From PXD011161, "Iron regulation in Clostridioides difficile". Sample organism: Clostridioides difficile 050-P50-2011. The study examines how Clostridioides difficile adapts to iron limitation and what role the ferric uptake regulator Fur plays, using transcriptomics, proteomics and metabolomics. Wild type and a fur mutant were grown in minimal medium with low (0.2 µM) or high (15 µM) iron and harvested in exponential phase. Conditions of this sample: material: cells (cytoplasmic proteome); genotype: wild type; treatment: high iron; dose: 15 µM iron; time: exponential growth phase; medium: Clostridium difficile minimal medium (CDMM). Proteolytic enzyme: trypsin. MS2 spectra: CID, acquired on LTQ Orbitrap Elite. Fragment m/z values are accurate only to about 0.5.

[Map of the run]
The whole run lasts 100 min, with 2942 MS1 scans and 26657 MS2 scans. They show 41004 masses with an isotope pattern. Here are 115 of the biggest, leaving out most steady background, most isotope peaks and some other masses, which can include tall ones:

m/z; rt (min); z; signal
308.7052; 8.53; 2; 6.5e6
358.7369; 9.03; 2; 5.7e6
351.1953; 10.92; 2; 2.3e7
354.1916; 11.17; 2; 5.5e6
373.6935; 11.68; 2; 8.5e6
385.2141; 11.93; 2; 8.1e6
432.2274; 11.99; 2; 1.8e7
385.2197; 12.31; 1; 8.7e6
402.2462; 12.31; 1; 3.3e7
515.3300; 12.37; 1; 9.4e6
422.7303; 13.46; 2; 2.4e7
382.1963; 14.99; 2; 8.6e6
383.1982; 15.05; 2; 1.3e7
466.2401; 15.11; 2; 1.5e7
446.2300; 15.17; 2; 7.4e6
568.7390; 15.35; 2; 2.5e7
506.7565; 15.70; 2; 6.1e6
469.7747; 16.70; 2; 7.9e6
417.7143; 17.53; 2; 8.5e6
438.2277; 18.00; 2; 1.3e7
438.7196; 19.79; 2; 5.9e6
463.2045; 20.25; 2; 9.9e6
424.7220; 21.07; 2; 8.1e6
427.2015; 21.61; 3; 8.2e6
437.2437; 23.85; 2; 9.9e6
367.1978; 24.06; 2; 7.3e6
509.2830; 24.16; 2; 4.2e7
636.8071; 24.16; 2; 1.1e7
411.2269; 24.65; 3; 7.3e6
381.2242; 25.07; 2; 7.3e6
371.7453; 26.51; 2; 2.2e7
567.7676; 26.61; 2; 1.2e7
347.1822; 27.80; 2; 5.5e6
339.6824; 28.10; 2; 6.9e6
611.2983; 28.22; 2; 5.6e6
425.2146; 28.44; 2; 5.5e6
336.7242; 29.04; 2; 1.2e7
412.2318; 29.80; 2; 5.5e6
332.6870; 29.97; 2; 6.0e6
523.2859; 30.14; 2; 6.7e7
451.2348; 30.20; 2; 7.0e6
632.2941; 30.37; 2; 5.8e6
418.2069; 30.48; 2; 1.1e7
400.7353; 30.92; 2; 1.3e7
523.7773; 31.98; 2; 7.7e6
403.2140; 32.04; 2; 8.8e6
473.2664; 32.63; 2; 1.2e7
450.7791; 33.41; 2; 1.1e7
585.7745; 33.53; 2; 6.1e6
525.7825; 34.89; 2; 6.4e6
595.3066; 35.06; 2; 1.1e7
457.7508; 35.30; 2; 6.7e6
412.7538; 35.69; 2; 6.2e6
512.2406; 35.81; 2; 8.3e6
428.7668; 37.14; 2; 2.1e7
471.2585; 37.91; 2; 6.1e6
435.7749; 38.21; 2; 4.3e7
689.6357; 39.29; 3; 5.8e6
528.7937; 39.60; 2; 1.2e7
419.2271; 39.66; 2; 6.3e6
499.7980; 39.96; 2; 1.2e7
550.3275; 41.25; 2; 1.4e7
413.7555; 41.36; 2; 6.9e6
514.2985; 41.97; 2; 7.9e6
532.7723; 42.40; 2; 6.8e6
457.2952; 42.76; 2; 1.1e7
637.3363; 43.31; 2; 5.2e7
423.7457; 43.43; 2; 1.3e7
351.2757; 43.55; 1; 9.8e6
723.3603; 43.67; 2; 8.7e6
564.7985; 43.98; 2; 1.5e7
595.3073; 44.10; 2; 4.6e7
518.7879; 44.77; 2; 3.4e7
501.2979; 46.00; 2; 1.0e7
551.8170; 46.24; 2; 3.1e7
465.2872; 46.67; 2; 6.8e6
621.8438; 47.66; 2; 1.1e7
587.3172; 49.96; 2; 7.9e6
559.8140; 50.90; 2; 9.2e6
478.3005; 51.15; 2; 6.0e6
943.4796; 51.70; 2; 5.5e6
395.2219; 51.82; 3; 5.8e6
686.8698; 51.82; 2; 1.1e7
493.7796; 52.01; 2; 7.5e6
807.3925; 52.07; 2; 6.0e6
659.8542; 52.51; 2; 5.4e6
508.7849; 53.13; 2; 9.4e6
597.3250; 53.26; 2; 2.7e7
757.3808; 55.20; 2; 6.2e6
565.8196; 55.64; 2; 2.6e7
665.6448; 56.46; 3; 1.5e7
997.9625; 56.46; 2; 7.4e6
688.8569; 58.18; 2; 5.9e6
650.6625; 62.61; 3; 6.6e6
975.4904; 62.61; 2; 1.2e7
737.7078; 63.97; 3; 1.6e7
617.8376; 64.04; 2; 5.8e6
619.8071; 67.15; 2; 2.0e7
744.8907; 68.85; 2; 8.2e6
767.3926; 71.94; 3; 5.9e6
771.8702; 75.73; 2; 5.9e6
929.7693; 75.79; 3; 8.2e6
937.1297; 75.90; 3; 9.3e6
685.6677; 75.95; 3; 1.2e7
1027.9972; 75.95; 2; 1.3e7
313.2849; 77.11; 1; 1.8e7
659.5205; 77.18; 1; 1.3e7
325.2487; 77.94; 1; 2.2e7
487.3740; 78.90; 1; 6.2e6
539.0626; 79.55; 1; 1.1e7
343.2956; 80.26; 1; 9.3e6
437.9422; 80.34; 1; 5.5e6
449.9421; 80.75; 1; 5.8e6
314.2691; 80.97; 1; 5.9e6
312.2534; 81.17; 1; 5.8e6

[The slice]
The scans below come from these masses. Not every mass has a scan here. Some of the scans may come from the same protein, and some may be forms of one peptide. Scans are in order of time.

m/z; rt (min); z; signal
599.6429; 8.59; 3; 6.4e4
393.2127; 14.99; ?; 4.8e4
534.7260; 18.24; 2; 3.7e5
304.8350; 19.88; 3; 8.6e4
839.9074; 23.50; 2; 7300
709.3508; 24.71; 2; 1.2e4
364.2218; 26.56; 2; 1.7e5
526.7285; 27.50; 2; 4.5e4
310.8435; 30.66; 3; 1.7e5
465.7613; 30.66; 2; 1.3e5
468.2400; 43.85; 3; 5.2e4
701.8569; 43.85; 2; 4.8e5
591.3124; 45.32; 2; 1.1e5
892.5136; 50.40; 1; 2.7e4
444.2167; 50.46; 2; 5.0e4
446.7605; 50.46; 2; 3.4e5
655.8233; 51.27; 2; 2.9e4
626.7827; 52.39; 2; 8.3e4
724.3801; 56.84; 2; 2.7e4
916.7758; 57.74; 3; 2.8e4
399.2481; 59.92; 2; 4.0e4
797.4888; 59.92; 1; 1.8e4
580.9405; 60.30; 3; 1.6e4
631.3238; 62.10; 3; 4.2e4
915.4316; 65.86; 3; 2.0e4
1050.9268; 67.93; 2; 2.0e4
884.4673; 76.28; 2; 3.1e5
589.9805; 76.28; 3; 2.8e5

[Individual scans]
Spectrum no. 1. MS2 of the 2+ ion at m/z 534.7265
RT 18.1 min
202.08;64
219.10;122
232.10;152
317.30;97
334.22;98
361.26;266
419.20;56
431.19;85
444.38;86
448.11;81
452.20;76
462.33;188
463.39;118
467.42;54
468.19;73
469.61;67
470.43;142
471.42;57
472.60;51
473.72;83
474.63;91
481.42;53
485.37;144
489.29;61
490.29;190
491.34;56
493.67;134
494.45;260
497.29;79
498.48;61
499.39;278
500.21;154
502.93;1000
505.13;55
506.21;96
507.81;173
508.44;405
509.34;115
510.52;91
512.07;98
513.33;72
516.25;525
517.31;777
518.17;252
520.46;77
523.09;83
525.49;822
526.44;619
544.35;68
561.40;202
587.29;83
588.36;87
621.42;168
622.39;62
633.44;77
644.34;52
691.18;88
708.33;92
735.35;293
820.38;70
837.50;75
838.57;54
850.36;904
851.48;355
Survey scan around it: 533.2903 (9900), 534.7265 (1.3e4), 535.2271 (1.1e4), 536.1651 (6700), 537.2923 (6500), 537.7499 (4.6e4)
Annotation: y7 850.36; precursor-H2O²⁺ 525.49; y4 508.44; y7+i 851.48; y6 735.35; y8²⁺ 499.39; y3 361.26; b5 561.40; y4-H2O or y8-H2O²⁺ 490.29; y5 621.42; y2 232.10; b2 219.10; y4+i 509.34; b3 334.22; b6 708.33; b6-NH3 691.18; b4-NH3 431.19; b4 448.11; b7 837.50; b7-NH3 820.38; b5-NH3 544.35; y5+i 622.39
Rank 1: AM[+15.9949]DNLM[+15.9949]EGR
P(correct): 99%

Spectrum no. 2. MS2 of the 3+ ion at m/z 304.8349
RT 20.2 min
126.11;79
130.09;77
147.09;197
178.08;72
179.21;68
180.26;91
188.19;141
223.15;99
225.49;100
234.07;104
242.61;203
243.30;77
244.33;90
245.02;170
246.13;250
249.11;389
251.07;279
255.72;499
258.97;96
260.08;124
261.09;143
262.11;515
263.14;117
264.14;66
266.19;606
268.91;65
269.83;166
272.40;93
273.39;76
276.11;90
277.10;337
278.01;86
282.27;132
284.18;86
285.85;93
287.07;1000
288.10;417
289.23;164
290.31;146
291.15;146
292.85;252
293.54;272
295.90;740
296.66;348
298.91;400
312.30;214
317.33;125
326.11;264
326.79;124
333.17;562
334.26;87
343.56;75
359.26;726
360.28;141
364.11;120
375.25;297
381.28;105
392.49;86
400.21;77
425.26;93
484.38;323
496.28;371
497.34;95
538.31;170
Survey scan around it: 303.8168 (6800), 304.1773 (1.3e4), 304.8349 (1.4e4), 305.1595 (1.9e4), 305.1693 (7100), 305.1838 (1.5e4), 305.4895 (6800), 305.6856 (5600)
Annotation: y2 262.11; precursor-H2O³⁺ 298.91; y3 375.25; b5 538.31; b5²⁺ 269.83; b4 425.26
Rank 1: THGEILSR
P(correct): 80%

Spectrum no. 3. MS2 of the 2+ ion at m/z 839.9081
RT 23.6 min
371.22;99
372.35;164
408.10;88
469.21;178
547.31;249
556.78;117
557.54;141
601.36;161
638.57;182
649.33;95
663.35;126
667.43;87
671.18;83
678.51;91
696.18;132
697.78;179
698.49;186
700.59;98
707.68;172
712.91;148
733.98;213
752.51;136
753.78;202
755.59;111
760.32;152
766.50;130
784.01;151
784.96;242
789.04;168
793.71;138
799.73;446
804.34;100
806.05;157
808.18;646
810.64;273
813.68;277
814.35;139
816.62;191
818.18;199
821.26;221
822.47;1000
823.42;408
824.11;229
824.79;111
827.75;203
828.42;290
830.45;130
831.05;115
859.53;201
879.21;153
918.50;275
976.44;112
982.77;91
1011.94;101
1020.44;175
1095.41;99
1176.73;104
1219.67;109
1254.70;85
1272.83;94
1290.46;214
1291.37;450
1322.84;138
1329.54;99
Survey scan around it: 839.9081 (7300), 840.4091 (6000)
Annotation: y9 918.50; y5 547.31; y12 1290.46; y7 760.32; b7-H2O 814.35; y14²⁺ 766.50; precursor-H2O²⁺ 831.05; b11 1219.67; y11 1176.73; b3-H2O 371.22; b12-H2O 1329.54
Rank 1: M[+15.9949]KLNEEASNVSQGQK
P(correct): 99%

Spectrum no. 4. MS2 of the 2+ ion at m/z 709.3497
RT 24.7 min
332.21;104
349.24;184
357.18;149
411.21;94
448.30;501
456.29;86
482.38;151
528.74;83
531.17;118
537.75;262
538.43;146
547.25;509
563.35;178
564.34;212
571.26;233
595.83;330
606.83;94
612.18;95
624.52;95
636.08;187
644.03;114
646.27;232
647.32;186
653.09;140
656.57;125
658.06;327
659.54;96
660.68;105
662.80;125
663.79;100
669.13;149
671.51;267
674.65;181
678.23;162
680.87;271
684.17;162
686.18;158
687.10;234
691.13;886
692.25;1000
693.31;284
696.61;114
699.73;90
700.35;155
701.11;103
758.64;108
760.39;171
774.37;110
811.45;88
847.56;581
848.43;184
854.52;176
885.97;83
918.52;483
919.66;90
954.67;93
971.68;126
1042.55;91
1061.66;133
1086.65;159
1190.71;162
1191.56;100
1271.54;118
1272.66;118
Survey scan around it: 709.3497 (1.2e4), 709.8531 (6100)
Against scan 3, this peptide measures about 261.12 Da lighter. Recurring here: scan 3's y5, y7 and y9.
Annotation: y8 847.56; y5 547.25; y9 918.52; y11²⁺ 595.83; b6 658.06; b5 571.26; y6 646.27; y8+i 848.43; y7 760.39; y11 1190.71; b10 1086.65; precursor-H2O²⁺ 700.35; b3 357.18; y12²⁺ 653.09; y10 1061.66; b12 1271.54; b12+i 1272.66; y3 332.21; y11+i 1191.56; y9+i 919.66
Rank 1: LNEE[+14.0157]ASNVSQGQK
P(correct): 90%

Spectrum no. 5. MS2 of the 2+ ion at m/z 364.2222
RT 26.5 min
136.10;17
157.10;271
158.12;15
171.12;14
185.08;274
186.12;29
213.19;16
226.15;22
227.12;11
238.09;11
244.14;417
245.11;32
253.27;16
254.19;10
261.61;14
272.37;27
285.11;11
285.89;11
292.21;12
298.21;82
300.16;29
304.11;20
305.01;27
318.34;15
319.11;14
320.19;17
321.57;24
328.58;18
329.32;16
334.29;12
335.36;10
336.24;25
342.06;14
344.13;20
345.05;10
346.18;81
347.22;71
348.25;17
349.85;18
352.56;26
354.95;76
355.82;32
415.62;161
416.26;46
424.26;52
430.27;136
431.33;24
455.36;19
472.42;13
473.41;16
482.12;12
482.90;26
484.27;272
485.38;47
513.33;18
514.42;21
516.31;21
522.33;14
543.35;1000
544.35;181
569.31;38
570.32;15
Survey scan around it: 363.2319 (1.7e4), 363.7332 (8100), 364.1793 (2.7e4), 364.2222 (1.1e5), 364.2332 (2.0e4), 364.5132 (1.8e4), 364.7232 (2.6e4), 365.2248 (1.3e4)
Annotation: y5 543.35; y2 244.14; b2 185.08; b5 484.27; a2 157.10; y5+i 544.35; y4 430.27; b3 298.21; b5+i 485.38; y4+i 431.33; y2-H2O 226.15
Rank 1: AILADPK
P(correct): 85%

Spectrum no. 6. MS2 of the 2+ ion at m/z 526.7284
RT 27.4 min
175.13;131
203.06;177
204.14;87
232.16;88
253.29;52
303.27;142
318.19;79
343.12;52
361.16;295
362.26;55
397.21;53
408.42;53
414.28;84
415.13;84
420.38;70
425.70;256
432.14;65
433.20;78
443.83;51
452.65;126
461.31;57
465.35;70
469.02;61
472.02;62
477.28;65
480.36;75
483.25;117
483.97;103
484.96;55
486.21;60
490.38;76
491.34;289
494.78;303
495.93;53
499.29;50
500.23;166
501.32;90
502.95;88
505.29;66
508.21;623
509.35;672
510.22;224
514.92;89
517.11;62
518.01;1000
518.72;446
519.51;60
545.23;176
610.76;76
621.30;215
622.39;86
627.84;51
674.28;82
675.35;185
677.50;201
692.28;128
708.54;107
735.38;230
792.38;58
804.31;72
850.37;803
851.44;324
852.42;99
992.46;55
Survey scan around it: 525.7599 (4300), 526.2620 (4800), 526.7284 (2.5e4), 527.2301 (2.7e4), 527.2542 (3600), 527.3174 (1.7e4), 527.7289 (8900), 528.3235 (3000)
Against scan 1, this peptide measures about 16.00 Da lighter. The peaks in common include that scan's y2, y3, y4, y5, y6 and y7. Moved by the same mass: that scan's b2 to 203.06, b3 to 318.19, b4 to 432.14, b5 to 545.23, b6 to 692.28.
Annotation: precursor-H2O²⁺ 518.01; y7 850.37; y4 508.21; y7+i 851.44; y3 361.16; y8²⁺ 491.34; y7²⁺ 425.70; y6 735.38; y5 621.30; b2 203.06; b5 545.23; y1 or a2 175.13; b6 692.28; y2 232.16; y5+i 622.39; b4-NH3 415.13; b6-H2O 674.28; b3 318.19; b7-NH3 804.31; b4 432.14; y3+i 362.26; y3-H2O 343.12
Rank 1: AMDNLM[+15.9949]EGR
P(correct): 99%

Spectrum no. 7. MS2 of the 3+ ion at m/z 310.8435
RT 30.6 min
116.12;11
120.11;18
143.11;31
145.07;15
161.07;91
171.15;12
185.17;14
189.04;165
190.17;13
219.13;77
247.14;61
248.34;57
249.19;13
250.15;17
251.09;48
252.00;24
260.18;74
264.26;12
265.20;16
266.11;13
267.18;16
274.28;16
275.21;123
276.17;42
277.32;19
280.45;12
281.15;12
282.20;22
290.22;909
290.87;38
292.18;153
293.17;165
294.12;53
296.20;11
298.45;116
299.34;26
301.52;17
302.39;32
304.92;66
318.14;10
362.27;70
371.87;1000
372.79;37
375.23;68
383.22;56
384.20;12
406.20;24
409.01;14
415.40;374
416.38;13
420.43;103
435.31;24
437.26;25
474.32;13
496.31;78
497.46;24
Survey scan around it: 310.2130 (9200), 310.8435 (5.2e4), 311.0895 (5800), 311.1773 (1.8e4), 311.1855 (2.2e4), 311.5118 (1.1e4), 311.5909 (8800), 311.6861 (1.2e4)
Annotation: y6²⁺ 371.87; y7²⁺ 415.40; b2 189.04; y5²⁺ 298.45; a2 161.07; y4 496.31; y3 383.22; b4 435.31; y4+i 497.46; y3+i 384.20
Rank 1: TSFVIAHR
P(correct): 99%

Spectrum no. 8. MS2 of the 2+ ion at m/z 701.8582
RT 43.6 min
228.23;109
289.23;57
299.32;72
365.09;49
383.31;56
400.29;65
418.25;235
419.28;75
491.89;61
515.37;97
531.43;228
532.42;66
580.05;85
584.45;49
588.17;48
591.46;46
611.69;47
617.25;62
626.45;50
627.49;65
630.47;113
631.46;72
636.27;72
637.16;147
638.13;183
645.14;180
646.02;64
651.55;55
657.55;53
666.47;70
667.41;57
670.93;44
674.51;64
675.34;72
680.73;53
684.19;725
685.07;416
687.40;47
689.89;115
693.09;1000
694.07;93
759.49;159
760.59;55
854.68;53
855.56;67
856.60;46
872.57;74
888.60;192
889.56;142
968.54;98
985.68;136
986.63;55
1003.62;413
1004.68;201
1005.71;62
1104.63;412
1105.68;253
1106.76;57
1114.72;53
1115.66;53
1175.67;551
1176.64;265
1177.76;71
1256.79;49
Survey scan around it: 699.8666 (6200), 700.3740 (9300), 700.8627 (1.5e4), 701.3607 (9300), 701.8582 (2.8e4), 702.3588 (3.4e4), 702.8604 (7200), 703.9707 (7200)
Annotation: precursor-H2O²⁺ 693.09; y11 1175.67; y9 1003.62; y10 1104.63; y11+i 1176.64; y10+i 1105.68; y4 418.25; y5 531.43; y9+i 1004.68; y8 888.60; y7 759.49; b9 985.68; y6 630.47; b2 228.23; b9-NH3 968.54; b5 515.37; y4+i 419.28; b8 872.57; b3 299.32; b8-NH3 855.56; y5+i 532.42; b6-NH3 627.49; y3 289.23; b4-NH3 383.31; y7+i 760.59; b10 1114.72; b6-H2O 626.45; b12 1256.79; b8-NH3+i 856.60
Rank 1: LNATDEEVIEAAK
P(correct): 99%

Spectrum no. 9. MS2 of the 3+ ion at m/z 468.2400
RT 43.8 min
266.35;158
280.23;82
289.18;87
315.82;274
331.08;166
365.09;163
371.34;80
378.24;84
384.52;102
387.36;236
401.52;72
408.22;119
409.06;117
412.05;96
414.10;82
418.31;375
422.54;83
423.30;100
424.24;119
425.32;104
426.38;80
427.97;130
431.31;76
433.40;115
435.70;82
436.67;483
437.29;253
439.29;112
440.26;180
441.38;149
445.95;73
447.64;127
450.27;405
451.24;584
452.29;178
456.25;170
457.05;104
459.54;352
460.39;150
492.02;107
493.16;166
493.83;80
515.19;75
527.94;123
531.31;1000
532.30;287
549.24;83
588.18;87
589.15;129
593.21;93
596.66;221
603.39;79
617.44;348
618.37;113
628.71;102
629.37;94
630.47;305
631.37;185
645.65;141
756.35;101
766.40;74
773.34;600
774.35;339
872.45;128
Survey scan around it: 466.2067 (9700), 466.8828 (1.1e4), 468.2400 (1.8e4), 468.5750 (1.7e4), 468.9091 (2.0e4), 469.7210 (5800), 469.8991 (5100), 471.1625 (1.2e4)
Same neutral mass as scan 8, in a different charge state and at about the same time. Recurring here: that scan's b5, b8, y3, y4, y5 and y6.
Annotation: y5 531.31; b7 773.34; b8²⁺ 436.67; y4 418.31; b7+i 774.35; y6 630.47; y5+i 532.30; y6²⁺ 315.82; b7²⁺ 387.36; y5²⁺ 266.35; y12²⁺ 645.65; b8 872.45; y3 289.18; y7-H2O²⁺ 371.34; b5 515.19
Rank 1: LNATDEEVIEAAK
P(correct): 99%

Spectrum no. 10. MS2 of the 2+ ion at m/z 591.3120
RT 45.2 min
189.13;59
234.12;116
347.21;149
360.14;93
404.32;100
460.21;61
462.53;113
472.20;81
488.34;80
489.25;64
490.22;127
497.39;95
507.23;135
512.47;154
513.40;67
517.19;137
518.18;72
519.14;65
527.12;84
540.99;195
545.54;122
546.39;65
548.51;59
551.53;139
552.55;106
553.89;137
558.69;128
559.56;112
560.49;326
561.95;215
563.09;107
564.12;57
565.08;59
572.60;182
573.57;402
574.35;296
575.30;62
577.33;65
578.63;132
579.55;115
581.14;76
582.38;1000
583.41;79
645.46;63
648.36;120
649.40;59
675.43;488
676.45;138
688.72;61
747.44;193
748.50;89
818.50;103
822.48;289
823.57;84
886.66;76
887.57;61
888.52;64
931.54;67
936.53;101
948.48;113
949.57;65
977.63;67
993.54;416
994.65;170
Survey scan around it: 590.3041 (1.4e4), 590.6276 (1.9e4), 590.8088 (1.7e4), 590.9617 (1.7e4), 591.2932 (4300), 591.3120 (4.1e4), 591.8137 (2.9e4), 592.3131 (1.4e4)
Annotation: precursor-H2O²⁺ 582.38; y6 675.43; y9 993.54; y5 574.35; y7 822.48; y10²⁺ 540.99; y9+i 994.65; y3 347.21; y6+i 676.45; b5 507.23; b5-NH3 490.22; y2 234.12; b9 948.48; y8 936.53; y9²⁺ 497.39; b4 360.14; y7+i 823.57; b9-NH3 931.54; b9+i 949.57; y5+i 575.30; b2 189.13
Rank 1: TSGNFTNIISK
P(correct): 99%

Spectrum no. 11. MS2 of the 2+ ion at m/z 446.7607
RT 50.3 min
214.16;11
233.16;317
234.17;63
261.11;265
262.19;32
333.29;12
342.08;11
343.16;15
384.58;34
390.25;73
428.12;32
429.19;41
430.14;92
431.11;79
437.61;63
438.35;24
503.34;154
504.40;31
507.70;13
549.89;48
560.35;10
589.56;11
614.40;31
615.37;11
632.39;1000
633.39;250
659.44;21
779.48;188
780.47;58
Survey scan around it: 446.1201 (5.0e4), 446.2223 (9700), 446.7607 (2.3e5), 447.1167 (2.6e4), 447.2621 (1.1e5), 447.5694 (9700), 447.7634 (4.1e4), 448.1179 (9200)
Annotation: y6 632.39; a2 233.16; b2 261.11; y6+i 633.39; y7 779.48; y5 503.34; b3 390.25; y2 234.17; y7+i 780.47; y6-H2O 614.40; y5+i 504.40; b6 659.44; y3 333.29; b5 560.35
Rank 1: IFEGLVSK
P(correct): 85%

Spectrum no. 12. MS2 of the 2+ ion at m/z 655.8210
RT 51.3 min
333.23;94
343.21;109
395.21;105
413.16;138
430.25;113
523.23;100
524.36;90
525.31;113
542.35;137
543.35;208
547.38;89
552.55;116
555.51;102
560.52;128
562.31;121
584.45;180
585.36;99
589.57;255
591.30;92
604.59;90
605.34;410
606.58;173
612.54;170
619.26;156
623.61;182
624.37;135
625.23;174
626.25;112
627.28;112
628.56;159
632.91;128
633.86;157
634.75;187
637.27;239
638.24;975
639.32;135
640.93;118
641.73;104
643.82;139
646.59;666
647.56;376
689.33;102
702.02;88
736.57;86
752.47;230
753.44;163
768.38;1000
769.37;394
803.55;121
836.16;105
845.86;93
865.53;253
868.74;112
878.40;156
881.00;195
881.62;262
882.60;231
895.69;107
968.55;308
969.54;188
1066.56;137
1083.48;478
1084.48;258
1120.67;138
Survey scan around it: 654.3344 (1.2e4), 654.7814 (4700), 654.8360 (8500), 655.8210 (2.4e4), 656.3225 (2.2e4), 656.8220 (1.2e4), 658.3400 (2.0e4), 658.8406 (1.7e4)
Annotation: y6 768.38; precursor-H2O²⁺ 646.59; y9 1083.48; y5 605.34; y6+i 769.37; y8 968.55; y7 881.62; y9+i 1084.48; b5 543.35; y8+i 969.54; b4-NH3 413.16; y9-NH3 1066.56; y9²⁺ 542.35; b5-H2O 525.31; b4 430.25; b3 343.21; b6-NH3 689.33; y2 333.23
Rank 1: LNDSLYNSAWK
P(correct): 99%

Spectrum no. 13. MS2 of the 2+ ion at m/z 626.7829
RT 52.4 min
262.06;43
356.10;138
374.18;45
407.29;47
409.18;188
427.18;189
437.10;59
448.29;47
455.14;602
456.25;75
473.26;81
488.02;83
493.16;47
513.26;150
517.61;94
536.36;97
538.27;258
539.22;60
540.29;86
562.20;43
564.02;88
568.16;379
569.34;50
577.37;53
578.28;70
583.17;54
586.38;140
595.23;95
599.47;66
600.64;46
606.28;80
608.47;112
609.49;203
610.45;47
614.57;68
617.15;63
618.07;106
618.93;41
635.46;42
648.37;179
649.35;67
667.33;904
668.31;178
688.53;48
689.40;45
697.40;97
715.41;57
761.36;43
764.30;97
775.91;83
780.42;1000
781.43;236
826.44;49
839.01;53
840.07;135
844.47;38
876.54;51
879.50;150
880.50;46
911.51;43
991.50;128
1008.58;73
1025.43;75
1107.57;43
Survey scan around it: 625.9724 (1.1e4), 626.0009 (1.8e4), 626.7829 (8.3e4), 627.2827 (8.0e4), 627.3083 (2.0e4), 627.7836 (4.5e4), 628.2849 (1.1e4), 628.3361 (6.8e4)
Annotation: y6 780.42; y5 667.33; b4-H2O 455.14; y4 538.27; y6+i 781.43; y3 409.18; y5+i 668.31; y7 879.50; b5 586.38; b3-H2O 356.10; b8 991.50; precursor-H2O²⁺ 618.07; b6-H2O 697.40; b4 473.26; b4-H2O+i 456.25; y8 1008.58; y4+i 539.22; b6 715.41; b7-H2O 826.44; y7+i 880.50; b3 374.18; y2 262.06; b7 844.47
Rank 1: EDEVIEEFDK
P(correct): 99%

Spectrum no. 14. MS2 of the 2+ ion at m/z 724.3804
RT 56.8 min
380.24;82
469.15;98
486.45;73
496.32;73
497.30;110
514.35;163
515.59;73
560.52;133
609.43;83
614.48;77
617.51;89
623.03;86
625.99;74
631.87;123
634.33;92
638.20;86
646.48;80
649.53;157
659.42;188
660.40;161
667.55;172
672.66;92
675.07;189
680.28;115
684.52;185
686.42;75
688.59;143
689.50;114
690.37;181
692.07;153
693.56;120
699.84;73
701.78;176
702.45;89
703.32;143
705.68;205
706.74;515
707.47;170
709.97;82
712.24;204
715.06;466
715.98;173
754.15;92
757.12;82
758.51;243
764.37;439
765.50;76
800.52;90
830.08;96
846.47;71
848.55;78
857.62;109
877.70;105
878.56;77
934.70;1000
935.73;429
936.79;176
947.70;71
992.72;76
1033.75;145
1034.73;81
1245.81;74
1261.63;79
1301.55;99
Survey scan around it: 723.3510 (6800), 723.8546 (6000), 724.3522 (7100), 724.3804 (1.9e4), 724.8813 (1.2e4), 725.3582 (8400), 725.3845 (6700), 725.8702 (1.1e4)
Annotation: y9 934.70; precursor-H2O²⁺ 715.06; y7 764.37; y9+i 935.73; y14²⁺ 675.07; b8 684.52; b8-NH3 667.55; b6 514.35; y6 649.53; y10 1033.75; b6-NH3 497.30; y8 877.70; y10+i 1034.73; y7+i 765.50; a6 486.45; b6-H2O 496.32
Rank 1: VSGGNVGIDFNAIGK
P(correct): 99%

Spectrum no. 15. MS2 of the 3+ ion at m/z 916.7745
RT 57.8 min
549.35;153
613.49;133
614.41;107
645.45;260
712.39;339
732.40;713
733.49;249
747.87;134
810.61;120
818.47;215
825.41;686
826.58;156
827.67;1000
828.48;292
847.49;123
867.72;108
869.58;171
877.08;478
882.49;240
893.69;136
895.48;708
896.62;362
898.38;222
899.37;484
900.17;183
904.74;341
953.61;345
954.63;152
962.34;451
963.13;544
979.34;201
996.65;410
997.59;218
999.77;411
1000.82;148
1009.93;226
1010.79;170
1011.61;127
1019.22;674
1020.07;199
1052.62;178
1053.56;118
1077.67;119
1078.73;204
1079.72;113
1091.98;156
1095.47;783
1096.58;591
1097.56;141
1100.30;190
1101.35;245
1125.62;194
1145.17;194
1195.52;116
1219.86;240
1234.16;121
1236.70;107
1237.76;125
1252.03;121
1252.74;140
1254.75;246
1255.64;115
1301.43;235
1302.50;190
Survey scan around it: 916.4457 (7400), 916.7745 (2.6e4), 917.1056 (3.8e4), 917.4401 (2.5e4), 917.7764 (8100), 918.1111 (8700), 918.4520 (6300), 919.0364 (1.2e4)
Annotation: y15²⁺ 827.67; b9 1095.47; y7 732.40; y8 895.48; b6 825.41; y19²⁺ 1019.22; b9+i 1096.58; b15²⁺ or y16²⁺ 877.08; y18²⁺ 962.34; y9 996.65; y8+i 896.62; b5 712.39; y6 645.45; y7+i 733.49; y11 1254.75; b7 882.49; y9+i 997.59; y10 1125.62; b20²⁺ 1145.17; b18²⁺ 1052.62; b6+i 826.58; b4 549.35; b13²⁺ 747.87; b21²⁺ 1195.52; y11+i 1255.64; y11-H2O 1236.70
Rank 1: YQQEYLGNVN[+0.9840]GQVEETYSGQTIVK
P(correct): 60%
Next best: YQQEYLGN[+0.9840]VNGQVEETYSGQTIVK, probability 25%; YQQEYLGNVNGQ[+0.9840]VEETYSGQTIVK, probability 5%
The doubt is over which residue is modified.

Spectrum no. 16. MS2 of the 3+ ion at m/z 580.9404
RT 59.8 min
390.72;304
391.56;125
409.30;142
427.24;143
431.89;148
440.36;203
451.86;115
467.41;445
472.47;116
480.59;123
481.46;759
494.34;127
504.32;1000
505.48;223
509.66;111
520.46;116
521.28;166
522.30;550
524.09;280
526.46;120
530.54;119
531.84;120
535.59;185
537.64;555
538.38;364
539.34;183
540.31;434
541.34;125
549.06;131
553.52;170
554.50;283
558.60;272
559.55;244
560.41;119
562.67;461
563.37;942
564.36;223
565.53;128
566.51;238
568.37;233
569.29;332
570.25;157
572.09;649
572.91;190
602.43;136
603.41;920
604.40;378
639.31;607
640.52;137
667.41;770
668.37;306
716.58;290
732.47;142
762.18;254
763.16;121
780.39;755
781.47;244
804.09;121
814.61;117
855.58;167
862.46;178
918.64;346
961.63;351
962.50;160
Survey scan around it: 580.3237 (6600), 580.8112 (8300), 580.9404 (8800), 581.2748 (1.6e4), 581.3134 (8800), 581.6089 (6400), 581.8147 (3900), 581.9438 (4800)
Relative to scan 13, the neutral mass is about 488.25 Da heavier. Recurring here: scan 13's y3, y4, y5 and y6. Shifted by that mass: that scan's b3 to 862.46 (b7 here), b4 to 961.63 (b8 here).
Annotation: y5 667.41; b8²⁺ 481.46; y6 780.39; y9²⁺ 562.67; y4 538.38; b8 961.63; y5+i 668.37; y12²⁺ 762.18; y6+i 781.47; y7²⁺ 440.36; b7 862.46; b8+i 962.50; y3 409.30; b10²⁺ 602.43
Rank 1: AFNREDEVIEEFDK
P(correct): 99%

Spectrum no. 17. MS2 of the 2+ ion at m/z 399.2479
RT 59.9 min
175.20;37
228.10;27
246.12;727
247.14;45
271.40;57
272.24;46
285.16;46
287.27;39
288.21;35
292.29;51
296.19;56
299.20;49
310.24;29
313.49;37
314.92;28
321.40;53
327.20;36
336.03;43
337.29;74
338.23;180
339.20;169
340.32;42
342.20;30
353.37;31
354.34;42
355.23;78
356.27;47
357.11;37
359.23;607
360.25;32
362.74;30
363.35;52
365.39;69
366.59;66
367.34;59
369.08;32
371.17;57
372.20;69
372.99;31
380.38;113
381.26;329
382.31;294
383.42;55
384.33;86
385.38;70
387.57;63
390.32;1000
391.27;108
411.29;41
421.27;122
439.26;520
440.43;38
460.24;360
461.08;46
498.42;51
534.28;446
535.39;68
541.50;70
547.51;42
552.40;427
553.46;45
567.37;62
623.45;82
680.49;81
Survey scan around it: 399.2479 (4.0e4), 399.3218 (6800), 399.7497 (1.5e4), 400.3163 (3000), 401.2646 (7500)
Annotation: precursor-H2O²⁺ 390.32; y2 246.12; y3 359.23; b4 439.26; b5-H2O 534.28; b5 552.40; y4 460.24; b3 338.23; b4-H2O 421.27; b6 623.45; y4+i 461.08; b5+i 553.46; b4+i 440.43; y1 175.20; y3+i 360.25; y3-NH3 342.20; a3 310.24
Rank 1: [-17.0265]-QLLTIAR
P(correct): 98%

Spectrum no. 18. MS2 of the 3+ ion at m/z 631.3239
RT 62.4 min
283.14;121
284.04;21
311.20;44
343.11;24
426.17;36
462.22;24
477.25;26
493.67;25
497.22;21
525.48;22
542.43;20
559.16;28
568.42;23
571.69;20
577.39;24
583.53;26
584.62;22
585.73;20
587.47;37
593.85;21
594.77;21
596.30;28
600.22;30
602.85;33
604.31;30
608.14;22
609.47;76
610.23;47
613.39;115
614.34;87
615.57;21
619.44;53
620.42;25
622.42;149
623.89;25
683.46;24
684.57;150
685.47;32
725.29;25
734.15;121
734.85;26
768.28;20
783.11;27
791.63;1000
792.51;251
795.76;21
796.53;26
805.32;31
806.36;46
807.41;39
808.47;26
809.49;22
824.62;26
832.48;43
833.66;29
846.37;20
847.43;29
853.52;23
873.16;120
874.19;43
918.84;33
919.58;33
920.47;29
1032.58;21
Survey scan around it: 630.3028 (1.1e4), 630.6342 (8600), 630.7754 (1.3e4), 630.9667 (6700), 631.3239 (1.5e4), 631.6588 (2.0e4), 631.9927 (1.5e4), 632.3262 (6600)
Annotation: y15²⁺ 791.63; y13²⁺ 684.57; b5-NH3 622.42; y14²⁺ 734.15; a2 283.14; y16²⁺ 873.16; b2 311.20; b3 426.17; y7 796.53; y6 683.46; y5 568.42
Rank 1: FYDVNSGSILIDGHNIK
P(correct): 90%

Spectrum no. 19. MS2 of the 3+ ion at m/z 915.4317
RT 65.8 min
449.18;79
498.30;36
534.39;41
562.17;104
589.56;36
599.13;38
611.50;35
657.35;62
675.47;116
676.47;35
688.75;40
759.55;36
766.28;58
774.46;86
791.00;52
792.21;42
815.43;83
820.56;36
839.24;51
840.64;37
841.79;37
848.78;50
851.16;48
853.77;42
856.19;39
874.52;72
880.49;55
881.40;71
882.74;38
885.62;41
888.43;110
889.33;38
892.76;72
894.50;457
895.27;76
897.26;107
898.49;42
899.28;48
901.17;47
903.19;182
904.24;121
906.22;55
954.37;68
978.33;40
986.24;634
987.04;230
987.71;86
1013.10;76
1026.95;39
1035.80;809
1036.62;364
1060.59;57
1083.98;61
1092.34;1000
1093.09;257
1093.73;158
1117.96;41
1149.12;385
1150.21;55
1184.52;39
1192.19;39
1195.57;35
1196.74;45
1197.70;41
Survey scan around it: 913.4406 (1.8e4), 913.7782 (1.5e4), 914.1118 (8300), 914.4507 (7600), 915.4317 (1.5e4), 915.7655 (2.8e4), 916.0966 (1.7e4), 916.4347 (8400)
Annotation: y19²⁺ 1092.34; y18²⁺ 1035.80; y17²⁺ 986.24; b16-H2O²⁺ 894.50; b6 675.47; b5 562.17; b7 774.46; y21³⁺ 815.43; b4 449.18; b6-H2O 657.35; y14²⁺ 791.00; y10 1196.74; y10+i 1197.70; b6+i 676.47
Rank 1: DADM[+15.9949]ILVM[+15.9949]NEGDIVEQGNHEELLK
P(correct): 90%

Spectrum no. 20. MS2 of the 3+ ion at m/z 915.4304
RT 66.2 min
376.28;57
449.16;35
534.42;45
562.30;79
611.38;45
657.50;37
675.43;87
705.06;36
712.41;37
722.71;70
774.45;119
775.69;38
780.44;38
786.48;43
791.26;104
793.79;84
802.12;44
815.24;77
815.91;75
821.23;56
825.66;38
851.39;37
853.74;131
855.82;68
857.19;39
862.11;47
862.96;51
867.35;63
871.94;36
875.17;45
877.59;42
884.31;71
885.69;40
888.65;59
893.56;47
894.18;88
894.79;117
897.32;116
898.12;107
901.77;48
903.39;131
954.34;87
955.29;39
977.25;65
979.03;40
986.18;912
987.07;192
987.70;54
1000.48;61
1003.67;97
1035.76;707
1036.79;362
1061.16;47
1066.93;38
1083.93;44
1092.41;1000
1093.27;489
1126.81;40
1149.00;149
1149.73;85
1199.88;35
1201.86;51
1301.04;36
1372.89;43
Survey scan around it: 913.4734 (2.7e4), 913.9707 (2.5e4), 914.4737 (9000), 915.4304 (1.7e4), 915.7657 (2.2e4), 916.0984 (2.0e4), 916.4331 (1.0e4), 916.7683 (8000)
The same precursor as scan 19 and at about the same time. The peaks in common include that scan's b4, b5, b6, b7, y14²⁺, y17²⁺, y18²⁺ and y19²⁺.
Annotation: y19²⁺ 1092.41; y17²⁺ 986.18; y18²⁺ 1035.76; y20²⁺ 1149.00; y22³⁺ 853.74; b16²⁺ or b8-H2O 903.39; b7 774.45; b16-H2O²⁺ 894.79; y14²⁺ 791.26; b6 675.43; b5 562.30; y12²⁺ 705.06; b4 449.16
Rank 1: DADM[+15.9949]ILVM[+15.9949]NEGDIVEQGNHEELLK
P(correct): 90%

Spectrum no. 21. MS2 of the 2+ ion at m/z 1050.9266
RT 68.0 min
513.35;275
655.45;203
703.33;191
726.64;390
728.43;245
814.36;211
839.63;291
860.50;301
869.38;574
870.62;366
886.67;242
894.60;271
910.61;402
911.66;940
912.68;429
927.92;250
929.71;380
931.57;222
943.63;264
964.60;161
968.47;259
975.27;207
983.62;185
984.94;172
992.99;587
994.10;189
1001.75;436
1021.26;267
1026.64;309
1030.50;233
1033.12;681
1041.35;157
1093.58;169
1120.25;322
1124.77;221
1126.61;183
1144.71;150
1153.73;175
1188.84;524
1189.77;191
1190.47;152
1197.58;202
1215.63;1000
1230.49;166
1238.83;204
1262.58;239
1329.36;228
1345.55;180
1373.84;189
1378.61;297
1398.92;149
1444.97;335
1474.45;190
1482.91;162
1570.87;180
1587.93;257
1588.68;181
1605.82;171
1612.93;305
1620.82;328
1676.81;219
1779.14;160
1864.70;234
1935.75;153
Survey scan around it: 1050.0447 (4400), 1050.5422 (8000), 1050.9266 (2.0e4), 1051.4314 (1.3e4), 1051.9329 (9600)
Annotation: y10 or b11 1215.63; b8-NH3 869.38; b14 1620.82; y11 1378.61; b8 or y7 886.67; b16 1864.70; y14 1676.81; b11-H2O or y10-H2O 1197.58; b9-NH3 983.62; y13-NH3 1588.68; b12-NH3 1345.55; y13 1605.82; b17 1935.75
Rank 1: GGFYANLYNSQFEEDEAM[+15.9949]
P(correct): 25%

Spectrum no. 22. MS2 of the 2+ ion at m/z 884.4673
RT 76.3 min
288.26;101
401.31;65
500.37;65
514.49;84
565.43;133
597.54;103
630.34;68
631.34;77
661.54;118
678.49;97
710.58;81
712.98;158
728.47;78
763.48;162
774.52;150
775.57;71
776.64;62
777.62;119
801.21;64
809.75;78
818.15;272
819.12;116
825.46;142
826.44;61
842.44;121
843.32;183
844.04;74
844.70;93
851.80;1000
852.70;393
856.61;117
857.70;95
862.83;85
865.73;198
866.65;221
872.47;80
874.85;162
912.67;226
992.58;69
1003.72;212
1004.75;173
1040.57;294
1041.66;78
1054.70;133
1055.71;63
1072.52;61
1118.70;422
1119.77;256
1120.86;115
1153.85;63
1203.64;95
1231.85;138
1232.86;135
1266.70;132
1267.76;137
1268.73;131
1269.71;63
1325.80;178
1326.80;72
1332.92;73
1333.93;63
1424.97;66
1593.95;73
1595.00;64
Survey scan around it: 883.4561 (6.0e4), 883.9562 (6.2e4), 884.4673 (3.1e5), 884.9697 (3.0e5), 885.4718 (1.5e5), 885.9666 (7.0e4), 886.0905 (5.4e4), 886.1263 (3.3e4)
Annotation: y8 1040.57; y7 912.67; y11 1325.80; y12²⁺ 712.98; y6 825.46; y4 565.43; y13²⁺ 777.62; y5-NH3 661.54; b8 856.61; b6-H2O 597.54; y5 678.49; b11 1203.64; b7-H2O 710.58; y8+i 1041.66; b7 728.47; b14 1593.95; y11+i 1326.80; y12 1424.97; b5 500.37; b14+i 1595.00; y9 1153.85; b10-H2O 1072.52; y6+i 826.44
Rank 1: TIEVGDIQSFIQYVR
P(correct): 99%

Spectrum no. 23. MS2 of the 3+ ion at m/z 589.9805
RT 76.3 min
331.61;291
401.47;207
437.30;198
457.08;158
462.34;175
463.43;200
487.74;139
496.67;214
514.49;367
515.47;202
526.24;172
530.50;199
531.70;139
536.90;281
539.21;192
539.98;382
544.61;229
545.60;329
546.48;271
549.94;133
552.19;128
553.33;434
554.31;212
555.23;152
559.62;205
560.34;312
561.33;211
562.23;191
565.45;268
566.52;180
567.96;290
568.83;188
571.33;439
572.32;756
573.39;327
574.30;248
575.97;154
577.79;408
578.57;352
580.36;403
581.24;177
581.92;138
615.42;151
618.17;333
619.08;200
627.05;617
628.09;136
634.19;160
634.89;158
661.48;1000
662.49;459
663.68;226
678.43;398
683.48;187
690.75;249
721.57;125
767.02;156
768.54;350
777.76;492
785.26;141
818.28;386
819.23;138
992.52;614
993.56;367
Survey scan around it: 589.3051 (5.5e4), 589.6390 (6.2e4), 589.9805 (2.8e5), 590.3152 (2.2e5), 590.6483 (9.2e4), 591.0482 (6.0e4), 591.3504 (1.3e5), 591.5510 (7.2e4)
Same neutral mass as scan 22, at another charge and at about the same time. Recurring here: scan 22's y4, y5 and y13²⁺.
Annotation: y13²⁺ 777.76; y9²⁺ 577.79; y5 678.43; b10²⁺ 545.60; y4 565.45; b9-H2O²⁺ 463.43; y3 437.30; y7²⁺ 457.08; y10²⁺ 634.89; b6 615.42
Rank 1: TIEVGDIQSFIQYVR
P(correct): 95%

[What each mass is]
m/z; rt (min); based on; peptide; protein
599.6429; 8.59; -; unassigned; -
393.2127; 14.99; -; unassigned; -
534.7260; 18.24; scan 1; AM[+15.9949]DNLM[+15.9949]EGR; ABC transporter multidrug-family ATP-binding/permease (A0AB74R0Y3)
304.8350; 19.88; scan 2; THGEILSR (uncertain); ABC transporter multidrug-family ATP-binding/permease (A0AB74R0Y3), if the peptide is right
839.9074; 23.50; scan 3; M[+15.9949]KLNEEASNVSQGQK; ABC transporter multidrug-family ATP-binding/permease (A0AB74R0Y3)
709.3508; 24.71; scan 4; LNEE[+14.0157]ASNVSQGQK; ABC transporter multidrug-family ATP-binding/permease (A0AB74R0Y3)
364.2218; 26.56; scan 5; AILADPK; ABC transporter multidrug-family ATP-binding/permease (A0AB74R0Y3)
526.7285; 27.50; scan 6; AMDNLM[+15.9949]EGR; ABC transporter multidrug-family ATP-binding/permease (A0AB74R0Y3)
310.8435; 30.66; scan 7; TSFVIAHR; ABC transporter multidrug-family ATP-binding/permease (A0AB74R0Y3)
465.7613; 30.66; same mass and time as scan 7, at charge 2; TSFVIAHR; ABC transporter multidrug-family ATP-binding/permease (A0AB74R0Y3)
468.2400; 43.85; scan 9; LNATDEEVIEAAK; ABC transporter multidrug-family ATP-binding/permease (A0AB74R0Y3)
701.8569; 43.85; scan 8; LNATDEEVIEAAK; ABC transporter multidrug-family ATP-binding/permease (A0AB74R0Y3)
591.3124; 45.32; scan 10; TSGNFTNIISK; Membrane protein (A0AB74QYU4)
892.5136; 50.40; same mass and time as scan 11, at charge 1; IFEGLVSK; ABC transporter multidrug-family ATP-binding/permease (A0AB74R0Y3)
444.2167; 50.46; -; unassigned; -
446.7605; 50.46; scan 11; IFEGLVSK; ABC transporter multidrug-family ATP-binding/permease (A0AB74R0Y3)
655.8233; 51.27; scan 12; LNDSLYNSAWK; ABC transporter multidrug-family ATP-binding/permease (A0AB74R0Y3)
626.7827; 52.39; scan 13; EDEVIEEFDK; ABC transporter multidrug-family ATP-binding/permease (A0AB74R0Y3)
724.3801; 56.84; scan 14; VSGGNVGIDFNAIGK; ABC transporter multidrug-family ATP-binding/permease (A0AB74R0Y3)
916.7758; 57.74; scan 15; YQQEYLGNVN[+0.9840]GQVEETYSGQTIVK (site uncertain); ABC transporter multidrug-family ATP-binding/permease (A0AB74R0Y3)
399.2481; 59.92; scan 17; [-17.0265]-QLLTIAR; ABC transporter multidrug-family ATP-binding/permease (A0AB74R0Y3)
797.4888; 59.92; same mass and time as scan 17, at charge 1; [-17.0265]-QLLTIAR; ABC transporter multidrug-family ATP-binding/permease (A0AB74R0Y3)
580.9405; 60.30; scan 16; AFNREDEVIEEFDK; ABC transporter multidrug-family ATP-binding/permease (A0AB74R0Y3)
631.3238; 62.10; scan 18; FYDVNSGSILIDGHNIK; ABC transporter multidrug-family ATP-binding/permease (A0AB74R0Y3)
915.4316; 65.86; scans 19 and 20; DADM[+15.9949]ILVM[+15.9949]NEGDIVEQGNHEELLK; ABC transporter multidrug-family ATP-binding/permease (A0AB74R0Y3)
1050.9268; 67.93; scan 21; GGFYANLYNSQFEEDEAM[+15.9949] (only a guess); ABC transporter multidrug-family ATP-binding/permease (A0AB74R0Y3), if the peptide is right
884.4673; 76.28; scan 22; TIEVGDIQSFIQYVR; ABC transporter multidrug-family ATP-binding/permease (A0AB74R0Y3)
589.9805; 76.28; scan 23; TIEVGDIQSFIQYVR; ABC transporter multidrug-family ATP-binding/permease (A0AB74R0Y3)

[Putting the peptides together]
- Scans 1, 3, 4, 5, 6, 7, 8, 9, 11, 12, 13, 14, 15, 16, 17, 18, 19, 20, 22 and 23: 16 peptides of ABC transporter multidrug-family ATP-binding/permease (SAMEA1402366_01021, A0AB74R0Y3). These scans cover residues 68-90, 219-267, 302-316, 417-433, 467-479, 496-524, 546-562 and 568-591 of its 610 residues. Scans 2 and 21 may belong here too.